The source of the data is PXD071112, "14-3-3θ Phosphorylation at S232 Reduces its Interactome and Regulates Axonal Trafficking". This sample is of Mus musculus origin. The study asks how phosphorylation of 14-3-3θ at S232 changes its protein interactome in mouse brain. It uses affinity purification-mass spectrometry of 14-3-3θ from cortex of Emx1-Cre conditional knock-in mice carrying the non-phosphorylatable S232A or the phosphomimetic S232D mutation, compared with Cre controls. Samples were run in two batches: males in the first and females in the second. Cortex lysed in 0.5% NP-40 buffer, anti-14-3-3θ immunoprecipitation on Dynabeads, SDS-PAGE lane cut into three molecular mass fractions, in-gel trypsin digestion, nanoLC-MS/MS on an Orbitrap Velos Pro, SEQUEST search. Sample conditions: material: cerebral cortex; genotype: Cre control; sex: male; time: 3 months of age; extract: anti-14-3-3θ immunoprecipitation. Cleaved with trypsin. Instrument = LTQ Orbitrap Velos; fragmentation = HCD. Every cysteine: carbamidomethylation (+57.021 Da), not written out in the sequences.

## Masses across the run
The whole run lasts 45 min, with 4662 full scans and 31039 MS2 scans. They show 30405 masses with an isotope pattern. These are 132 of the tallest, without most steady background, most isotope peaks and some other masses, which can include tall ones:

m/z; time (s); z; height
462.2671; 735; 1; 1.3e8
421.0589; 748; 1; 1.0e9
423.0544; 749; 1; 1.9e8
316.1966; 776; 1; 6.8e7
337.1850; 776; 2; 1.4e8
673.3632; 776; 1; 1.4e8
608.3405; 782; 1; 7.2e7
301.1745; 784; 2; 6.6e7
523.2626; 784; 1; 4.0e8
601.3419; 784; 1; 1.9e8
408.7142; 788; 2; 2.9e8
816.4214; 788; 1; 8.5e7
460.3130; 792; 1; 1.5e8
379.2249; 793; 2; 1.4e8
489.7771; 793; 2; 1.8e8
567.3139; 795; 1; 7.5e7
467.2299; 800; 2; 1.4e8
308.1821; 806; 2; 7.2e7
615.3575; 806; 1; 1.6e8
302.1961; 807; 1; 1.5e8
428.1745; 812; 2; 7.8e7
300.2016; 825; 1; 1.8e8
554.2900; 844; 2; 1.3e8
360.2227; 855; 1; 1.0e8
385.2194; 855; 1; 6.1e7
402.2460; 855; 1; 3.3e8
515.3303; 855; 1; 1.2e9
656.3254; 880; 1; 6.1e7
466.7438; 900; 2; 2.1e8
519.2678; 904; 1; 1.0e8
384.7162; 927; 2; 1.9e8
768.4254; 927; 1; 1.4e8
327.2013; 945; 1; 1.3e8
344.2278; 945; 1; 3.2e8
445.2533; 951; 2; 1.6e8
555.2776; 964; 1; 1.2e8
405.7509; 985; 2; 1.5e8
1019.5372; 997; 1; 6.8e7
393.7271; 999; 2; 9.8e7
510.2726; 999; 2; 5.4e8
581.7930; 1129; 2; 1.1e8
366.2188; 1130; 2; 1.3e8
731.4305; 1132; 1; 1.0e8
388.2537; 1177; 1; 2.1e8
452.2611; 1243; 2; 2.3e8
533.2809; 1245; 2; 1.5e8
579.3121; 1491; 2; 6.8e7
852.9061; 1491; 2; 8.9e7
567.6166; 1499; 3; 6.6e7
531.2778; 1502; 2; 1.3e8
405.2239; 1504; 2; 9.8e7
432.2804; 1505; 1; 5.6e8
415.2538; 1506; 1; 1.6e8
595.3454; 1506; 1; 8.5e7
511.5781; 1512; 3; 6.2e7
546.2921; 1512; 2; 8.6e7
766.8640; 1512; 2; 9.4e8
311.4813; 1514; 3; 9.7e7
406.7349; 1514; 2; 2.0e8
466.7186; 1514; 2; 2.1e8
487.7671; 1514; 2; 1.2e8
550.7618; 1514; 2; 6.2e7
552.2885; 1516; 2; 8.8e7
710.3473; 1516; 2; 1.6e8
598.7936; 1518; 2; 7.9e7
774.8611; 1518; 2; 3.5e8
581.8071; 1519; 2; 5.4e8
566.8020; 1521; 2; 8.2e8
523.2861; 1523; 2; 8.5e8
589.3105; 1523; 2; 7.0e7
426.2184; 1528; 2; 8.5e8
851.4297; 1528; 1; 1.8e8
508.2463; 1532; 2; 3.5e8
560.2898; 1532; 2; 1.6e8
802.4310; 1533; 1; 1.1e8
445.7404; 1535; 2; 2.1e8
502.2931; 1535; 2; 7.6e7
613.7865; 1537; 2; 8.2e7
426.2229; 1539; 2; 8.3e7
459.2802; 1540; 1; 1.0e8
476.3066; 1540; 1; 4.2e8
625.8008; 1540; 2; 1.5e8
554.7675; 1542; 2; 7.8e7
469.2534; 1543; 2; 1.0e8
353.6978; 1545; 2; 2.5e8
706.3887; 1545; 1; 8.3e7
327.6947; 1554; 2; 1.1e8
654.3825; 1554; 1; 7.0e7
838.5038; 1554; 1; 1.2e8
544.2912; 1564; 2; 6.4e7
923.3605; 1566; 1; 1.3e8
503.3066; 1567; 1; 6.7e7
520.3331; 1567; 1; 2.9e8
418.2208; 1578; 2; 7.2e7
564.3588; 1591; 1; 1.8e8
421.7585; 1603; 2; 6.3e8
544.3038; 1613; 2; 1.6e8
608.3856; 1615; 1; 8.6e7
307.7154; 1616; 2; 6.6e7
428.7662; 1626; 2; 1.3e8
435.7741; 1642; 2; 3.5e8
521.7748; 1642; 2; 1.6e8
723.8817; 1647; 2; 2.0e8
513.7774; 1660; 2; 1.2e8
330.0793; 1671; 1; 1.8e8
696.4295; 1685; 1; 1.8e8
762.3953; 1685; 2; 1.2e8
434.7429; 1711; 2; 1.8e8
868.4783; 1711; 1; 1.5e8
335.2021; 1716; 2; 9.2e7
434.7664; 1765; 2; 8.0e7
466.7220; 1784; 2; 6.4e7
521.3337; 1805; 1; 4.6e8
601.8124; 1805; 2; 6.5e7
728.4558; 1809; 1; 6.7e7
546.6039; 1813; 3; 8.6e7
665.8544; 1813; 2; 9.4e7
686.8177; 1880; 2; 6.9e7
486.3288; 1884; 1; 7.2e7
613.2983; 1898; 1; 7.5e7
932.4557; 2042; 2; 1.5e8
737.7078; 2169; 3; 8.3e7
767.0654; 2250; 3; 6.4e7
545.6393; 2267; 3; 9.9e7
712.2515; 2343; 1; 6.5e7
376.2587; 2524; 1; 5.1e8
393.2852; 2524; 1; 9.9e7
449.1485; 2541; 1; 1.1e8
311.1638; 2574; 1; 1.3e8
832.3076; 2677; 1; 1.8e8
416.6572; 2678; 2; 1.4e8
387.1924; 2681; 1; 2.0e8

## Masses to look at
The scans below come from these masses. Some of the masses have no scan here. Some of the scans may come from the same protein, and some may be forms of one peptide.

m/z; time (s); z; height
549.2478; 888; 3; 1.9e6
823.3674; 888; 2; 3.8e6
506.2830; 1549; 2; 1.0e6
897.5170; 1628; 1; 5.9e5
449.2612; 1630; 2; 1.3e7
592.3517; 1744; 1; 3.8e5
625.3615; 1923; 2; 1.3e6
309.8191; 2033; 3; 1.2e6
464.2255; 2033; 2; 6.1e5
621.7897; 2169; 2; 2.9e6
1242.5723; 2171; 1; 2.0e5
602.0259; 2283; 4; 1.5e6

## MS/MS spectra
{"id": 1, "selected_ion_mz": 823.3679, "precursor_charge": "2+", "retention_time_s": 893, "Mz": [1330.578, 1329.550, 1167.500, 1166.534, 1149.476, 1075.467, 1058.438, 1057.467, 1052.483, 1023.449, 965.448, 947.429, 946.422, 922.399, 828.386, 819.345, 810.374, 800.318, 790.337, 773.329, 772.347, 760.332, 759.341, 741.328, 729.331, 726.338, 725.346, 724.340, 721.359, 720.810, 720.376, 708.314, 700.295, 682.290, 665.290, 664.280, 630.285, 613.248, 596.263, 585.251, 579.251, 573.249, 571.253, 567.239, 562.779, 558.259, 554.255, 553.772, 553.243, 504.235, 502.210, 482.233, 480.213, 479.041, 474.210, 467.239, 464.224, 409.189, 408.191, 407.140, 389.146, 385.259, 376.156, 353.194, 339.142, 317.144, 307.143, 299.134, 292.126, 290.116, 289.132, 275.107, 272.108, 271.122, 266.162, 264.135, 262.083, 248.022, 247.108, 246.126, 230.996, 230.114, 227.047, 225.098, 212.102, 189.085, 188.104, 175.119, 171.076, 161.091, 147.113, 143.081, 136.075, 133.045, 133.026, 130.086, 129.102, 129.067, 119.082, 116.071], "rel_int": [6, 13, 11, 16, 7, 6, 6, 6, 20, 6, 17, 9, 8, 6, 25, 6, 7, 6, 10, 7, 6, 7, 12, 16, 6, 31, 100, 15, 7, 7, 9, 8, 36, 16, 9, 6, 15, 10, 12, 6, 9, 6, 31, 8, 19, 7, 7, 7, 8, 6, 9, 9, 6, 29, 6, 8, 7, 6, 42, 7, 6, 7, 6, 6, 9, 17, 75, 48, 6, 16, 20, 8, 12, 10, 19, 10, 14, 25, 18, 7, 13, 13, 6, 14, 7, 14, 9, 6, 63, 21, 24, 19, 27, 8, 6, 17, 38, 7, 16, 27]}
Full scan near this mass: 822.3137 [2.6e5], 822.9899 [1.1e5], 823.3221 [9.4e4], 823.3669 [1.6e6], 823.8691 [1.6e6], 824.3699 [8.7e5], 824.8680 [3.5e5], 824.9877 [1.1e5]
Peak annotations:
129.10,y1-H2O
130.09,y1-NH3
136.08,imm Y
147.11,y1
161.09,a2
171.08,b2-H2O
189.09,b2
212.10,int(TQ-H2O)
225.10,int(SH)
230.11,int(TQ)
262.08,int(TC)
264.14,int(QY-CO)
266.16,int(HK)
289.13,y2-H2O
290.12,y2-NH3
292.13,int(QY)
299.13,b3-H2O
307.14,y2
317.14,b3
339.14,int(NSH)
353.19,int(SHK)
408.19,y3
480.21,b4
482.23,int(SHKE)
553.24,y4-H2O
571.25,y4
665.29,y10 2+
682.29,y5-H2O
700.30,y5
720.81,y11-NH3 2+
729.33,y11 2+
800.32,b7-H2O
810.37,y6-H2O
828.39,y6
946.42,b8
947.43,y7-H2O
965.45,y7
1052.48,y8
1057.47,b9-H2O
1058.44,b9-NH3
1075.47,b9
1166.53,y9
Possible peptides:
1) STQYNSHKEYTCK: 0.99

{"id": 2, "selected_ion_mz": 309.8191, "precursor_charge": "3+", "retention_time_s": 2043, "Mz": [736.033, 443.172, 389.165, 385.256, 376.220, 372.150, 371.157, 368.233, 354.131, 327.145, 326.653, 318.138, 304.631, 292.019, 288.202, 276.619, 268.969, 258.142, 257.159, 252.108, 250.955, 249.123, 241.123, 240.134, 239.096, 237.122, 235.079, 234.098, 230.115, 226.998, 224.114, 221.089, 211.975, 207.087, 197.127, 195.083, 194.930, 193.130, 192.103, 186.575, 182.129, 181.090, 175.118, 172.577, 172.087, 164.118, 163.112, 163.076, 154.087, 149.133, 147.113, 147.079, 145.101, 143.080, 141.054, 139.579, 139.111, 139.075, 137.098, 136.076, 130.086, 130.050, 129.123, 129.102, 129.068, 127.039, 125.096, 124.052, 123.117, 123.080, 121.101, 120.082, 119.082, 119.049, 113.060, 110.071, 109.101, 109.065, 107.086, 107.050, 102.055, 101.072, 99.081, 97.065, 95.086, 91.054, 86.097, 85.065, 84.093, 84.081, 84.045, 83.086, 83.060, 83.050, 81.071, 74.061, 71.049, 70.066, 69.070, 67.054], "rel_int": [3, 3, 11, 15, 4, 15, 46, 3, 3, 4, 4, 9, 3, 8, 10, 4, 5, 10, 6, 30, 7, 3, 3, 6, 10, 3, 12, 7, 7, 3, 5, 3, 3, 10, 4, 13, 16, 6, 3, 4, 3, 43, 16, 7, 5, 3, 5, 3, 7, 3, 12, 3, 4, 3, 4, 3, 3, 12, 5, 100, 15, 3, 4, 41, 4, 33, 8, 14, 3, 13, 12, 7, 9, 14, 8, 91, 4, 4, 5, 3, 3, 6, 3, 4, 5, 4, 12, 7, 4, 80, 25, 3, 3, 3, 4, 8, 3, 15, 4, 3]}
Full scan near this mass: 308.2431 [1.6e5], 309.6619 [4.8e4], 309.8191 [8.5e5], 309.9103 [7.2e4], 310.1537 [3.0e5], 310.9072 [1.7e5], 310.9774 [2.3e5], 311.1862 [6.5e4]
Peak annotations:
74.06,y1 2+
84.05,imm Q-NH3
84.08,imm K-NH3
101.07,imm Q
110.07,imm H
129.10,y1-H2O
130.09,y1-NH3
136.08,imm Y
147.11,y1
186.58,b3-NH3 2+
224.11,a2
234.10,b2-H2O
235.08,b2-NH3
252.11,b2
258.14,y2-NH3
276.62,b4 2+
318.14,b5-H2O 2+
327.15,b5 2+
371.16,b3-H2O
376.22,y3
389.17,b3
Possible peptides:
1) HNHYTQK: 0.85

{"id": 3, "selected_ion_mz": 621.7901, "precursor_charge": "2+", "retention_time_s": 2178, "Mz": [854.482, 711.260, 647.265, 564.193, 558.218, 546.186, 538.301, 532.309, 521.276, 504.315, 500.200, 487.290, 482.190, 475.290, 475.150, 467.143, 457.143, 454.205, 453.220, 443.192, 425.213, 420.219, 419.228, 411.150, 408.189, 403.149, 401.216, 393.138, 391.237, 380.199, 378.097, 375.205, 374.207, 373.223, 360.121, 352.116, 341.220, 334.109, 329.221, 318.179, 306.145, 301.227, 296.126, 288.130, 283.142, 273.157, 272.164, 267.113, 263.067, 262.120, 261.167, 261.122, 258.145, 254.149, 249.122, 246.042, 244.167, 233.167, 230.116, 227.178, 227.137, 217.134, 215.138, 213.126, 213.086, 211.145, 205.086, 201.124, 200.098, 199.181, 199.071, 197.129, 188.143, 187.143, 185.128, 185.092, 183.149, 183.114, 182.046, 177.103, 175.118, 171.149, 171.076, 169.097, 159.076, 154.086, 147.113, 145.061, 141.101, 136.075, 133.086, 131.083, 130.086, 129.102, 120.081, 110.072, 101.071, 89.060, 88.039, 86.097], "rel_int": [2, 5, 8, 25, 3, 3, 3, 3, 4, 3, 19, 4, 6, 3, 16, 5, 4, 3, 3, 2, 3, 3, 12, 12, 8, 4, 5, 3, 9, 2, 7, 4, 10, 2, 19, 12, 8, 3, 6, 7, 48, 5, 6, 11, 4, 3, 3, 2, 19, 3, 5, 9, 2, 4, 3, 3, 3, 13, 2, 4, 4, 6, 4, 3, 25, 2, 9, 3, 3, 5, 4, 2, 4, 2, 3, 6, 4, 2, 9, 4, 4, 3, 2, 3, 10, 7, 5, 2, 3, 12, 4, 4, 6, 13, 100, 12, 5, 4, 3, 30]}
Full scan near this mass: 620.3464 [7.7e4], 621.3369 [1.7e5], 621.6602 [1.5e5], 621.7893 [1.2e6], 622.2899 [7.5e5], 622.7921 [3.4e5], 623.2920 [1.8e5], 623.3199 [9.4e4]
Peak annotations:
86.10,imm L/I
88.04,imm D
120.08,imm F
131.08,a2
159.08,b2
288.13,b3-H2O
306.15,b3
318.18,int(GFL)
334.11,y3-H2O
352.12,y3
360.12,int(PDM[+15.9949])
378.10,int(DM[+15.9949]D)
401.22,b4-H2O
419.23,b4
467.14,y4
475.15,int(PDM[+15.9949]D)
500.20,y5-CH4SO
504.32,a5
532.31,b5
546.19,y5-H2O
564.19,y5
647.27,y6-CH4SO
711.26,y6
Possible peptides:
1) TGFLLFPDM[+15.9949]DA: 0.99
Source protein: Complement C1q subcomponent subunit B (C1qb, P14106)

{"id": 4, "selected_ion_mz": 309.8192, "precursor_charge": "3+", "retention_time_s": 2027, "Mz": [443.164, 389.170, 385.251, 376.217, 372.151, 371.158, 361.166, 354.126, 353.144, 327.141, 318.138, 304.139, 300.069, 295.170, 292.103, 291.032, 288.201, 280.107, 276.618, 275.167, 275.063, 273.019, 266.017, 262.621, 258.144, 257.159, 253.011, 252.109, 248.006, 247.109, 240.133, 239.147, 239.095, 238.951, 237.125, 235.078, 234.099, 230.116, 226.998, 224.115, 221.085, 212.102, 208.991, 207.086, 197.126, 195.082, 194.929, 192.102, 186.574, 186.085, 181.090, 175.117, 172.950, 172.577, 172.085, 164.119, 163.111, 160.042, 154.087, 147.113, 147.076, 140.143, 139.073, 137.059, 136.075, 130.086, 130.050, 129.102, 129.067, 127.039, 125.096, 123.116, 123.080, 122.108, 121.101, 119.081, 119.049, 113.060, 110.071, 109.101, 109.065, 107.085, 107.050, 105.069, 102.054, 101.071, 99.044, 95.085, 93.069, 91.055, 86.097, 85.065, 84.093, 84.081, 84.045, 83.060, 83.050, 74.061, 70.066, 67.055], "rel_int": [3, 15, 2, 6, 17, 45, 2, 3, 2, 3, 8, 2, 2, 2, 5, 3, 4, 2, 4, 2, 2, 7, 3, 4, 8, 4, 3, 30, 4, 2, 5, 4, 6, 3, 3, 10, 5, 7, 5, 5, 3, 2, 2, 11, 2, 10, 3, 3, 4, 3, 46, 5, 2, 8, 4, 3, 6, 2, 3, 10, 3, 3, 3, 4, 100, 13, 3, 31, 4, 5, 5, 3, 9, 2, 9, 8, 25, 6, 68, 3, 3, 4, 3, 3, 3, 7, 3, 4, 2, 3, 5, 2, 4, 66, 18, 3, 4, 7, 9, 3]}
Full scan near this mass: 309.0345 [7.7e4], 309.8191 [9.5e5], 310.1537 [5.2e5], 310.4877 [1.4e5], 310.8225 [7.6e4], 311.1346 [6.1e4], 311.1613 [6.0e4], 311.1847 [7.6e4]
Same precursor as scan 2 and at about the same time. Recurring here: scan 2's b2, b3, b4 2+, b5 2+, y1, y1 2+ and y3.
Peak annotations:
74.06,y1 2+
84.05,imm Q-NH3
84.08,imm K-NH3
101.07,imm Q
110.07,imm H
129.10,y1-H2O
130.09,y1-NH3
136.08,imm Y
147.11,y1
186.09,b3-H2O 2+
186.57,b3-NH3 2+
224.12,a2
234.10,b2-H2O
235.08,b2-NH3
252.11,b2
257.16,y2-H2O
258.14,y2-NH3
275.17,y2
276.62,b4 2+
304.14,p-NH3 3+
318.14,b5-H2O 2+
327.14,b5 2+
361.17,a3
371.16,b3-H2O
376.22,y3
389.17,b3
Possible peptides:
1) HNHYTQK: 0.90

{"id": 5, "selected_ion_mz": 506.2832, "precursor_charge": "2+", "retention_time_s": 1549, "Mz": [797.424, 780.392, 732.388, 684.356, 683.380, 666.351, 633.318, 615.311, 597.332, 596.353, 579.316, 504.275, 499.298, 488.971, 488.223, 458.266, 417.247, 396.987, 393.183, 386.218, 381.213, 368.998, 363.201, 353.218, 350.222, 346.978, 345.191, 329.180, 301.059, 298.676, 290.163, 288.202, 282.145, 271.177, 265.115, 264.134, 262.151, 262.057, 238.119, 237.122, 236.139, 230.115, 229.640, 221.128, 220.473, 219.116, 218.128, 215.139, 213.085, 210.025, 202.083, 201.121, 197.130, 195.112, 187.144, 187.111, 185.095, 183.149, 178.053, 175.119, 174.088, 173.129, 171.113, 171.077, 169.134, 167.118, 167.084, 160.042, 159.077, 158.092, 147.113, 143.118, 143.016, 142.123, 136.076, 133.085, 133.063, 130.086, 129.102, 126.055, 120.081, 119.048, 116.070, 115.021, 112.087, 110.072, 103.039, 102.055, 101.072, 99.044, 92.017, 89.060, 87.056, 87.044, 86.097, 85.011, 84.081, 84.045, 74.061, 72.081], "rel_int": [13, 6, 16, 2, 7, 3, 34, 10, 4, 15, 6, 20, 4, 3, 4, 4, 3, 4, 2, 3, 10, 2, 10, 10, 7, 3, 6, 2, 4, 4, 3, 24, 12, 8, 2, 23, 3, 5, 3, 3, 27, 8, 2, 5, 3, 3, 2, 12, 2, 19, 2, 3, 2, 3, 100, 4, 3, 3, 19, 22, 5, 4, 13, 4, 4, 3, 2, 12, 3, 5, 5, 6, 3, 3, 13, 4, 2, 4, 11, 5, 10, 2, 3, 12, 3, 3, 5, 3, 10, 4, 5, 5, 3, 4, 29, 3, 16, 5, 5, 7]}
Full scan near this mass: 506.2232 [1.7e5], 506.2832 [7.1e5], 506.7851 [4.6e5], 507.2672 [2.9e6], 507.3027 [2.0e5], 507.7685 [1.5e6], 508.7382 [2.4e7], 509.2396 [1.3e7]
Peak annotations:
74.06,a1
86.10,imm L/I
87.06,imm N
112.09,imm R-NH3
133.06,y1
187.14,a2
197.13,b2-H2O
213.09,y2-NH3
215.14,b2
230.12,y2
290.16,y5-NH3 2+
298.68,y5 2+
329.18,b3
386.22,y3
499.30,y4
579.32,y5-NH3
596.35,y5
666.35,y6-NH3
683.38,y6
780.39,y7-NH3
797.42,y7
Possible peptides:
1) TINSPLRPN: 0.95
Source protein: Complement C1q subcomponent subunit B (C1qb, P14106)

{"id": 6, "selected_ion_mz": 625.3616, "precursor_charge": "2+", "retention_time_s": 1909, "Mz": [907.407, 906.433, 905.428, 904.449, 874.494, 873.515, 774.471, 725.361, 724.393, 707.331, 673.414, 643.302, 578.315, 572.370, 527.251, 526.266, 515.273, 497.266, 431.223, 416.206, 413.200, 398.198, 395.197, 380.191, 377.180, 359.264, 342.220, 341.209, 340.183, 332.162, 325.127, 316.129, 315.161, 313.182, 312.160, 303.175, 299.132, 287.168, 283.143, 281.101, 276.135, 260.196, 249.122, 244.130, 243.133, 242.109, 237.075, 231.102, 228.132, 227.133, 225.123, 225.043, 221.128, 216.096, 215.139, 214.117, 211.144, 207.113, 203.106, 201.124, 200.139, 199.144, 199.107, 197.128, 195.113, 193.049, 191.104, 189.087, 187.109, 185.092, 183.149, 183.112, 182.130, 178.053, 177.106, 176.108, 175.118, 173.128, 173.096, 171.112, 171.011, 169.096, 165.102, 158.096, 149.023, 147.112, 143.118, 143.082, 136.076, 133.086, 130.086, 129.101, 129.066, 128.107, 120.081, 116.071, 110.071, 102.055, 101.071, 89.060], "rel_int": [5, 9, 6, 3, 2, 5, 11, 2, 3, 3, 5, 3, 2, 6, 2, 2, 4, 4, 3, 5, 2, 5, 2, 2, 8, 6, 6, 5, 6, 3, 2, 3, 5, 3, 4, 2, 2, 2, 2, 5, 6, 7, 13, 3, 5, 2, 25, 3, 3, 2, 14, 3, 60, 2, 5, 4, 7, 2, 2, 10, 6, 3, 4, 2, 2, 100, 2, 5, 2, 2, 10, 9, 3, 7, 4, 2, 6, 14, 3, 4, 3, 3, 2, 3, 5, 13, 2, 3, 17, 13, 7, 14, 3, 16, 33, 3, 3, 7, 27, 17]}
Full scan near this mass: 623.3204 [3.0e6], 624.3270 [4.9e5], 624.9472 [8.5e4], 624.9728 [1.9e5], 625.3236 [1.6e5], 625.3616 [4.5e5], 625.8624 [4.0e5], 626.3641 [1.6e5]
Peak annotations:
101.07,imm Q
120.08,imm F
129.10,y1-H2O
130.09,y1-NH3
147.11,y1
214.12,int(GGV)
216.10,int(TGG)
221.13,a2
249.12,b2
260.20,y2
359.26,y3
377.18,b3
572.37,y6
673.41,y7
774.47,y8
Possible peptides:
1) TFQVTTGGVVLK: 0.90
Source protein: Complement C1q subcomponent subunit B (C1qb, P14106)

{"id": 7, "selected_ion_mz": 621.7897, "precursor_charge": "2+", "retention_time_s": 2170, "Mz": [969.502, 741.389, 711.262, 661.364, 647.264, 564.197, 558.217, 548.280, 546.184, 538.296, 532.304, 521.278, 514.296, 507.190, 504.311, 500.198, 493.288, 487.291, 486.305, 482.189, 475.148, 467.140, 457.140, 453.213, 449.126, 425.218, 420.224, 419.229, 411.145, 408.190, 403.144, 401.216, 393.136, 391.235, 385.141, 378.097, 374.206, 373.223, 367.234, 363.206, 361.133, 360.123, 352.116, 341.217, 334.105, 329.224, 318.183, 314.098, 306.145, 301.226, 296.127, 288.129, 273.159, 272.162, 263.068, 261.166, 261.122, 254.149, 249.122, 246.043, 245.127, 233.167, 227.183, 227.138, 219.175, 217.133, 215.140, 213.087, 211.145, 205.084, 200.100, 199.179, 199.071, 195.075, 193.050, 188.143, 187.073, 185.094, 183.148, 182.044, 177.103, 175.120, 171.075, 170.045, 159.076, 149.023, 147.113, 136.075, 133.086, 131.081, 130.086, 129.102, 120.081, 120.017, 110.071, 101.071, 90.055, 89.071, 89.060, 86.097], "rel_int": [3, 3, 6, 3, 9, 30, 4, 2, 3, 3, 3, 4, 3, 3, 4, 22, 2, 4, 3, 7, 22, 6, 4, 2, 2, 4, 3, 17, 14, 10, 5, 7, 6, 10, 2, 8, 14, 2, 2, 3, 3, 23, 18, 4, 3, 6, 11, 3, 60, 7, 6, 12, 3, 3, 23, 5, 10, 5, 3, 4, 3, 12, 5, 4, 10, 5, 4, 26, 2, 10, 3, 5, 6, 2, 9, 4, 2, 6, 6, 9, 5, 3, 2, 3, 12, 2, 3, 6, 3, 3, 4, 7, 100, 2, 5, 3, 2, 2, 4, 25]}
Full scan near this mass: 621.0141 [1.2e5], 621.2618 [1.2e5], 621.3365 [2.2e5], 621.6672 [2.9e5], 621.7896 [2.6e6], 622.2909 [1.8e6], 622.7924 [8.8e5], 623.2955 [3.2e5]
The same precursor as scan 3 and at about the same time. Recurring here: scan 3's b2, b3, b4, b5, y3, y4, y5 and y6.
Peak annotations:
86.10,imm L/I
90.06,y1
120.08,imm F
131.08,a2
159.08,b2
187.07,y2-H2O
205.08,y2
213.09,int(PD)
217.13,int(FP-CO)
245.13,int(FP)
263.07,int(DM[+15.9949])
288.13,b3-H2O
306.15,b3
334.11,y3-H2O
352.12,y3
360.12,int(PDM[+15.9949])
378.10,int(DM[+15.9949]D)
391.24,a4
401.22,b4-H2O
403.14,y4-CH4SO
419.23,b4
449.13,y4-H2O
467.14,y4
475.15,int(PDM[+15.9949]D)
500.20,y5-CH4SO
507.19,int(FPDM[+15.9949])
514.30,b5-H2O
532.30,b5
546.18,y5-H2O
564.20,y5
647.26,y6-CH4SO
661.36,b6-H2O
711.26,y6
Possible peptides:
1) TGFLLFPDM[+15.9949]DA: 0.99
Source protein: Complement C1q subcomponent subunit B (C1qb, P14106)

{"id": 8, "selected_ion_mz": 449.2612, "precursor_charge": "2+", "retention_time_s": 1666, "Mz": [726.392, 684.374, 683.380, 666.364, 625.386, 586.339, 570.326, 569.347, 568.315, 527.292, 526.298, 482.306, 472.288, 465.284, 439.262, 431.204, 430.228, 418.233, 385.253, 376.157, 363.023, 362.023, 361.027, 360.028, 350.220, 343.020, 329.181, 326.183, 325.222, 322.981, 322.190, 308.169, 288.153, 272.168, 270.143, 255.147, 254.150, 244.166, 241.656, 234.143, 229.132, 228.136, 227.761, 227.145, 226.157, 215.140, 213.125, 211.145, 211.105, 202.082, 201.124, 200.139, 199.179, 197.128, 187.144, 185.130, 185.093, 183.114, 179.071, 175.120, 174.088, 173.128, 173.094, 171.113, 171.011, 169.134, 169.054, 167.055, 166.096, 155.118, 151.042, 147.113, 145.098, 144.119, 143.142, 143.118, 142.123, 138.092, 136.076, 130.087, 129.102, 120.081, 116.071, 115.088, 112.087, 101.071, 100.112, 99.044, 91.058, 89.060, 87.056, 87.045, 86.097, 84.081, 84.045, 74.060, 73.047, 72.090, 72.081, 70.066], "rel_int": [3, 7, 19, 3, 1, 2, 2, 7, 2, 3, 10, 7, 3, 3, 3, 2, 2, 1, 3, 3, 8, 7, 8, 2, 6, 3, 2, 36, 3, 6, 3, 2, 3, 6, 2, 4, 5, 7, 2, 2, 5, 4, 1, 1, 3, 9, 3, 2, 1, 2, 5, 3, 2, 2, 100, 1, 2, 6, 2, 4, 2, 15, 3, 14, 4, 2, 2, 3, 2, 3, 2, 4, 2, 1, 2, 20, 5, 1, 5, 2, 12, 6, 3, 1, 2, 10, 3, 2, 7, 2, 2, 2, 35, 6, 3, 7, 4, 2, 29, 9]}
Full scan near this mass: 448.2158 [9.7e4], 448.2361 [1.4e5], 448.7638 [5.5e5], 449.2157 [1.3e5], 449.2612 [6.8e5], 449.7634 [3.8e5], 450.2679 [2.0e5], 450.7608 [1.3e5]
Against scan 5, the neutral mass is about 114.04 Da lighter. Shared peaks include that scan's b2 and b3. Moved by the same mass, divided by the ion's charge: that scan's y2 to 116.07 (y1 here), y3 to 272.17 (y2 here), y4 to 385.25 (y3 here), y5 to 482.31 (y4 here), y5 2+ to 241.66 (y4 2+ here).
Peak annotations:
70.07,imm P
74.06,a1
86.10,imm L/I
87.06,imm N
112.09,imm R-NH3
116.07,y1
187.14,a2
197.13,b2-H2O
215.14,b2
241.66,y4 2+
255.15,y2-NH3
272.17,y2
329.18,b3
385.25,y3
465.28,y4-NH3
482.31,y4
569.35,y5
666.36,y6-NH3
683.38,y6
Possible peptides:
1) TINSPLRP: 0.75
Source protein: Complement C1q subcomponent subunit B (C1qb, P14106), if the peptide is right

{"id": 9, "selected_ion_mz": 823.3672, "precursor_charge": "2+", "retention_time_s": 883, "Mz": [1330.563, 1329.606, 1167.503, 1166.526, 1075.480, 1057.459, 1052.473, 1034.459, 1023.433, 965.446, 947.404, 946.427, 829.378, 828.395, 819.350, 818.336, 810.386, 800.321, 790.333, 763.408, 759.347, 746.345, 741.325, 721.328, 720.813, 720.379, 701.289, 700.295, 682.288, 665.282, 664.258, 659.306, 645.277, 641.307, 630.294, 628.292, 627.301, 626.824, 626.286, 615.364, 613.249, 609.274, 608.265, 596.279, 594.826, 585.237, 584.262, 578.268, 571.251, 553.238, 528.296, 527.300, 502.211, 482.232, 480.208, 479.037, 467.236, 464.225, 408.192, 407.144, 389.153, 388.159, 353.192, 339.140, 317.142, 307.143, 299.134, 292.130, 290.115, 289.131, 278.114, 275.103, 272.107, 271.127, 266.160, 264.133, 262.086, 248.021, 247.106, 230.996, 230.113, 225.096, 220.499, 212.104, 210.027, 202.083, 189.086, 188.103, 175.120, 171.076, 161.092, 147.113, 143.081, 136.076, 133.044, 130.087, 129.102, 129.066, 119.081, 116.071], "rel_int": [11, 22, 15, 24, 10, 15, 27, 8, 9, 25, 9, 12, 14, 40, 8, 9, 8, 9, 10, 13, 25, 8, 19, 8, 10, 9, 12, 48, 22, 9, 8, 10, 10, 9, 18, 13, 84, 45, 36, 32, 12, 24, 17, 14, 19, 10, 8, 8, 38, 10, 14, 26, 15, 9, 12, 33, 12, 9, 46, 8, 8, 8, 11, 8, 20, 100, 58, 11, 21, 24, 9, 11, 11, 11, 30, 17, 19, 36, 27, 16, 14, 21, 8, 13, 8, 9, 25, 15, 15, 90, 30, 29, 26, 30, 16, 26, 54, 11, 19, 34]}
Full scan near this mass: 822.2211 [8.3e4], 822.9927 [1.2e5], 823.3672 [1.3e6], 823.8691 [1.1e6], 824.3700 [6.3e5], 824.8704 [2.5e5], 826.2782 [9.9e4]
Same precursor as scan 1 and at about the same time. Shared peaks include that scan's y2, y3, y4, y5, y6, y7, y8 and y9.
Peak annotations:
129.10,y1-H2O
130.09,y1-NH3
133.04,imm C(cam)
136.08,imm Y
147.11,y1
161.09,a2
171.08,b2-H2O
189.09,b2
202.08,int(NS)
212.10,int(TQ-H2O)
225.10,int(SH)
230.11,int(TQ)
262.09,int(TC)
264.13,int(QY-CO)
266.16,int(HK)
278.11,int(YN)
289.13,y2-H2O
290.12,y2-NH3
292.13,int(QY)
299.13,b3-H2O
307.14,y2
317.14,b3
339.14,int(NSH)
353.19,int(SHK)
408.19,y3
467.24,int(NSHK)
480.21,b4
482.23,int(SHKE)
553.24,y4-H2O
571.25,y4
664.26,b6-NH3
682.29,y5-H2O
700.30,y5
720.81,y11-NH3 2+
800.32,b7-H2O
810.39,y6-H2O
818.34,b7
828.40,y6
946.43,b8
965.45,y7
1034.46,y8-H2O
1052.47,y8
1057.46,b9-H2O
1075.48,b9
1166.53,y9
1329.61,y10
Possible peptides:
1) STQYNSHKEYTCK: 0.99

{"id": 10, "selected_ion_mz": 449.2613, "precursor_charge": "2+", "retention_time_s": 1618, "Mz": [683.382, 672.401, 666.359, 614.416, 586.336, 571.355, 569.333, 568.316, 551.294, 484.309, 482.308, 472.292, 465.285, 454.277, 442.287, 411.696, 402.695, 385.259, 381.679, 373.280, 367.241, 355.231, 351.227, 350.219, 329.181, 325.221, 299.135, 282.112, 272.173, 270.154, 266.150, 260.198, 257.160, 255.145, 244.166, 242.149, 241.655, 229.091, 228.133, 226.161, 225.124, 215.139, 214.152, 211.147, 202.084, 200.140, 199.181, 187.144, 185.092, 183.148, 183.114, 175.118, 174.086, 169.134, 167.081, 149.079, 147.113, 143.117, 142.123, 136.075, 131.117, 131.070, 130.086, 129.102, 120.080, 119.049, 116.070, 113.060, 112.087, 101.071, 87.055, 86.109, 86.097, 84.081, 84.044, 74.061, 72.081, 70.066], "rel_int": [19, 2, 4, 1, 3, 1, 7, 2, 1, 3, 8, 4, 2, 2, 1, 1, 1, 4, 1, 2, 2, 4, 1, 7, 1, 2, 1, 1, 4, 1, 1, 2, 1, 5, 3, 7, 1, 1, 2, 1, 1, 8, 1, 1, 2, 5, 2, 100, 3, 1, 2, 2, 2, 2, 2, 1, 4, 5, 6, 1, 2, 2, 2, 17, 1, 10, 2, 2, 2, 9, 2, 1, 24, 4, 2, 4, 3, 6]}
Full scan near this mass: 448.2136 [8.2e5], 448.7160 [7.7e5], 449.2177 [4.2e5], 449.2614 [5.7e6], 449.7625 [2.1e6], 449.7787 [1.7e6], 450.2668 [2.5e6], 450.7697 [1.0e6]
Relative to scan 5, the neutral mass is about 114.04 Da lighter. Shared peaks include scan 5's b2 and b3. Moved by the same mass, divided by the ion's charge: scan 5's y2 to 116.07 (y1 here), y3 to 272.17 (y2 here), y4 to 385.26 (y3 here), y5 to 482.31 (y4 here), y5 2+ to 241.66 (y4 2+ here).
Peak annotations:
70.07,imm P
74.06,a1
86.10,imm L/I
87.06,imm N
112.09,imm R-NH3
116.07,y1
167.08,int(SP-H2O)
174.09,int(NS-CO)
185.09,int(SP)
187.14,a2
200.14,int(IN-CO)
202.08,int(NS)
215.14,b2
228.13,int(IN)
241.66,y4 2+
255.15,y2-NH3
272.17,y2
299.14,int(NSP)
329.18,b3
367.24,y3-H2O
385.26,y3
454.28,int(SPLR)
465.29,y4-NH3
482.31,y4
569.33,y5
666.36,y6-NH3
683.38,y6
Possible peptides:
1) TINSPLRP: 0.99
Source protein: Complement C1q subcomponent subunit B (C1qb, P14106)

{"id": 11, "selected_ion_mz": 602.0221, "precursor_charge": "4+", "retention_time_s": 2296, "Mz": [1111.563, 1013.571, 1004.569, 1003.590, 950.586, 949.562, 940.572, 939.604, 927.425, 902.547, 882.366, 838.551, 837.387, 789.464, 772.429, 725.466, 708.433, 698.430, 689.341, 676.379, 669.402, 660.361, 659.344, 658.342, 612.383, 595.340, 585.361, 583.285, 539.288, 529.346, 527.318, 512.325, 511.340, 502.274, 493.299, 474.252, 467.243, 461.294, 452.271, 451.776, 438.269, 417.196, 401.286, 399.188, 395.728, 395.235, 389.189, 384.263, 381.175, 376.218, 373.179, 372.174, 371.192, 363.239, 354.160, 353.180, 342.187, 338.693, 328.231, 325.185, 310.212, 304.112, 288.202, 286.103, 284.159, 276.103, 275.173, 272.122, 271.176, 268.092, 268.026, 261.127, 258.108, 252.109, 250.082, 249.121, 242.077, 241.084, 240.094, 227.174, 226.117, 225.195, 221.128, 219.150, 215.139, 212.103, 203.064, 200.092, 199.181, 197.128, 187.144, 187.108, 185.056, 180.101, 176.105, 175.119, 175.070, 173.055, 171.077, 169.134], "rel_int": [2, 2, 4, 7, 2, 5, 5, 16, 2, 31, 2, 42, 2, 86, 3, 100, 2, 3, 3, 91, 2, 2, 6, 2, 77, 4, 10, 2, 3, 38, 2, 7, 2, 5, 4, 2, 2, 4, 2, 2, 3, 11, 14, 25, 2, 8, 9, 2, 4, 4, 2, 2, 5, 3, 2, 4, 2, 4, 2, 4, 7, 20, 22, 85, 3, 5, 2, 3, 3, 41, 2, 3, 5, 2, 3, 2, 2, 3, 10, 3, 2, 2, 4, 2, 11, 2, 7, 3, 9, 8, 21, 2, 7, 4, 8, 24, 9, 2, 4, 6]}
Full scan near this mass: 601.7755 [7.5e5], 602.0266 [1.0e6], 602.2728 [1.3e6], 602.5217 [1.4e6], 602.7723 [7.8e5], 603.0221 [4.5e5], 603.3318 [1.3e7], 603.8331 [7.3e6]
Peak annotations: none made
Possible peptides: unidentified

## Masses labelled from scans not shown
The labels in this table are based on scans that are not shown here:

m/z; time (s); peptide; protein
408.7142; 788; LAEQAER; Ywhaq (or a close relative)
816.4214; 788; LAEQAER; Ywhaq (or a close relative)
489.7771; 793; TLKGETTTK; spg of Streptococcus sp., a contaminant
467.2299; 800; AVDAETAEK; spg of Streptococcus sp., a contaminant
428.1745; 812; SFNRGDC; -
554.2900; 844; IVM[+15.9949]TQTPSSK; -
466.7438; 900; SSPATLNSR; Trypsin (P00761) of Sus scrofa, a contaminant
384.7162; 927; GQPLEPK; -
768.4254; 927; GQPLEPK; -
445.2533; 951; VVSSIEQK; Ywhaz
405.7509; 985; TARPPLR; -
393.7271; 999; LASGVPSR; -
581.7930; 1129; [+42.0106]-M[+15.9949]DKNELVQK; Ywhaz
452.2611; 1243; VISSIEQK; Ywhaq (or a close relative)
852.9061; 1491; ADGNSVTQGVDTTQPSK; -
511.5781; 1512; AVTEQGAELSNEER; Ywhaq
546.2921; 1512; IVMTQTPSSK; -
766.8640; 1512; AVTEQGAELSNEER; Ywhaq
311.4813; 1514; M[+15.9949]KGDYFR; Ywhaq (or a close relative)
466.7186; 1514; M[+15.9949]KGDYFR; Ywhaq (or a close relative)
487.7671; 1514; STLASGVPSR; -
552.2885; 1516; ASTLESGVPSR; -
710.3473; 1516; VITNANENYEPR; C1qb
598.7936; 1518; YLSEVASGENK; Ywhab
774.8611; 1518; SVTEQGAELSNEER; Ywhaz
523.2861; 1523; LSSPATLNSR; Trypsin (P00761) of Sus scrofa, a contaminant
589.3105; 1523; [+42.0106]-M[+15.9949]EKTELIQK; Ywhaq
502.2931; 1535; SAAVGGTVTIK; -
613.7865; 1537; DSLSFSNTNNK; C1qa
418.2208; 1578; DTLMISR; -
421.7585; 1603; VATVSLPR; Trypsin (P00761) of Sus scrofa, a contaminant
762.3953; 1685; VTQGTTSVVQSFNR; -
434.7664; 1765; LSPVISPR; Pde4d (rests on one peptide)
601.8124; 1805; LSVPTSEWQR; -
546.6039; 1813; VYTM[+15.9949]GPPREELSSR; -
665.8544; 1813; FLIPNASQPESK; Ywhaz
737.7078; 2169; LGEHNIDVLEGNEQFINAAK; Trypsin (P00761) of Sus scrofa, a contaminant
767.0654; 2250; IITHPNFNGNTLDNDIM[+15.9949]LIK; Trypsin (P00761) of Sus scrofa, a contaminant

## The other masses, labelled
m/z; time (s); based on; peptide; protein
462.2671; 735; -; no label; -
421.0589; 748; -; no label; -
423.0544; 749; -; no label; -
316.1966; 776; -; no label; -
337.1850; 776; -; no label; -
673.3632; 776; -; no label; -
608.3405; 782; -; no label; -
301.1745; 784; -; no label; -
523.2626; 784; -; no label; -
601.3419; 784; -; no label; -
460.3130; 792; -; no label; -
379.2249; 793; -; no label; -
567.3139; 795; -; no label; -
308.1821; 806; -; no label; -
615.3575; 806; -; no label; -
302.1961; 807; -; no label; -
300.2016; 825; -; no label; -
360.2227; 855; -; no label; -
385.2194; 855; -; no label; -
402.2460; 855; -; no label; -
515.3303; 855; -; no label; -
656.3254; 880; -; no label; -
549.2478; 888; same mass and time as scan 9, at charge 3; STQYNSHKEYTCK; -
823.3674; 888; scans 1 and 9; STQYNSHKEYTCK; -
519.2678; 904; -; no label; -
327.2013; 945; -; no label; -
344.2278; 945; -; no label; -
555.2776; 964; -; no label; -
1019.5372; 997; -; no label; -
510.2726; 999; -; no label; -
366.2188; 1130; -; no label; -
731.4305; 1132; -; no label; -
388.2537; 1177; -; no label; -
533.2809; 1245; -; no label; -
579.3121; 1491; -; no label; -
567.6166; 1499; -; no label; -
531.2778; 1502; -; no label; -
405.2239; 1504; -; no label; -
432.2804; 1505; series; likely an ethoxylated polymer, one of a series with steps of C2H4O; -
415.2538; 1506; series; likely an ethoxylated polymer, one of a series with steps of C2H4O; -
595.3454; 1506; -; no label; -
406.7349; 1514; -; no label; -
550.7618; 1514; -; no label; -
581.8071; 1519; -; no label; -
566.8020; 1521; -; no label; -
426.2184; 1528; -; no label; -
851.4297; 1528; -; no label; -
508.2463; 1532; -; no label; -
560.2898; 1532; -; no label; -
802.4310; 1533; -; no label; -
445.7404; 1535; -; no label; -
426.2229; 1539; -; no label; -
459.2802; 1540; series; likely an ethoxylated polymer, one of a series with steps of C2H4O; -
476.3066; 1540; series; likely an ethoxylated polymer, one of a series with steps of C2H4O; -
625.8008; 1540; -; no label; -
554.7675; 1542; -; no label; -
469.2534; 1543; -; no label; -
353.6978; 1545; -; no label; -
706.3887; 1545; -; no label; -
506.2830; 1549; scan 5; TINSPLRPN; C1qb
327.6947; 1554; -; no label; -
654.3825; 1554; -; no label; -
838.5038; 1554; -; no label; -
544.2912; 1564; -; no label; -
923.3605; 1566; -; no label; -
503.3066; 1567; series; likely an ethoxylated polymer, one of a series with steps of C2H4O; -
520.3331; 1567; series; likely an ethoxylated polymer, one of a series with steps of C2H4O; -
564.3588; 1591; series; likely an ethoxylated polymer, one of a series with steps of C2H4O; -
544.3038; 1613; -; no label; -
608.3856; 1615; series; likely an ethoxylated polymer, one of a series with steps of C2H4O; -
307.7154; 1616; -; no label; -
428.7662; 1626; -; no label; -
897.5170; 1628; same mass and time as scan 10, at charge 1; TINSPLRP; C1qb
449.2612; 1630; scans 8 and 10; TINSPLRP; C1qb
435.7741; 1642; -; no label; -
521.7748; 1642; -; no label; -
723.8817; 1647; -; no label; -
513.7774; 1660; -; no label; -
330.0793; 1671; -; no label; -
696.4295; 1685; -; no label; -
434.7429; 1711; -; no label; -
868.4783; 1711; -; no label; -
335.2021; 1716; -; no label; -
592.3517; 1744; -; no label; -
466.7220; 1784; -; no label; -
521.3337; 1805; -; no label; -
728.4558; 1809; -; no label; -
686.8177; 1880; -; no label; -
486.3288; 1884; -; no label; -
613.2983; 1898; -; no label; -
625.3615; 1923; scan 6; TFQVTTGGVVLK; C1qb
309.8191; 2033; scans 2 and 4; HNHYTQK; -
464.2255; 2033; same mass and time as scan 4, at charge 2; HNHYTQK; -
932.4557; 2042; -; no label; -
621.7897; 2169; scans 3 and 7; TGFLLFPDM[+15.9949]DA; C1qb
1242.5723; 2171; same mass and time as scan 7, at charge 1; TGFLLFPDM[+15.9949]DA; C1qb
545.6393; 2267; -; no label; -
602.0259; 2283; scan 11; no label; -
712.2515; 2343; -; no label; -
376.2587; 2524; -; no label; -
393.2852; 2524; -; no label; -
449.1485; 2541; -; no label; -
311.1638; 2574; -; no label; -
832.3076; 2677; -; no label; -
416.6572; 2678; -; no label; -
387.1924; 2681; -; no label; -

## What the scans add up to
- Scans 3, 5, 6, 7 and 10: 4 peptides of Complement C1q subcomponent subunit B (C1qb, P14106). These scans cover residues 127-135, 204-215 and 243-253 of its 253 residues. Scan 8 may belong here too.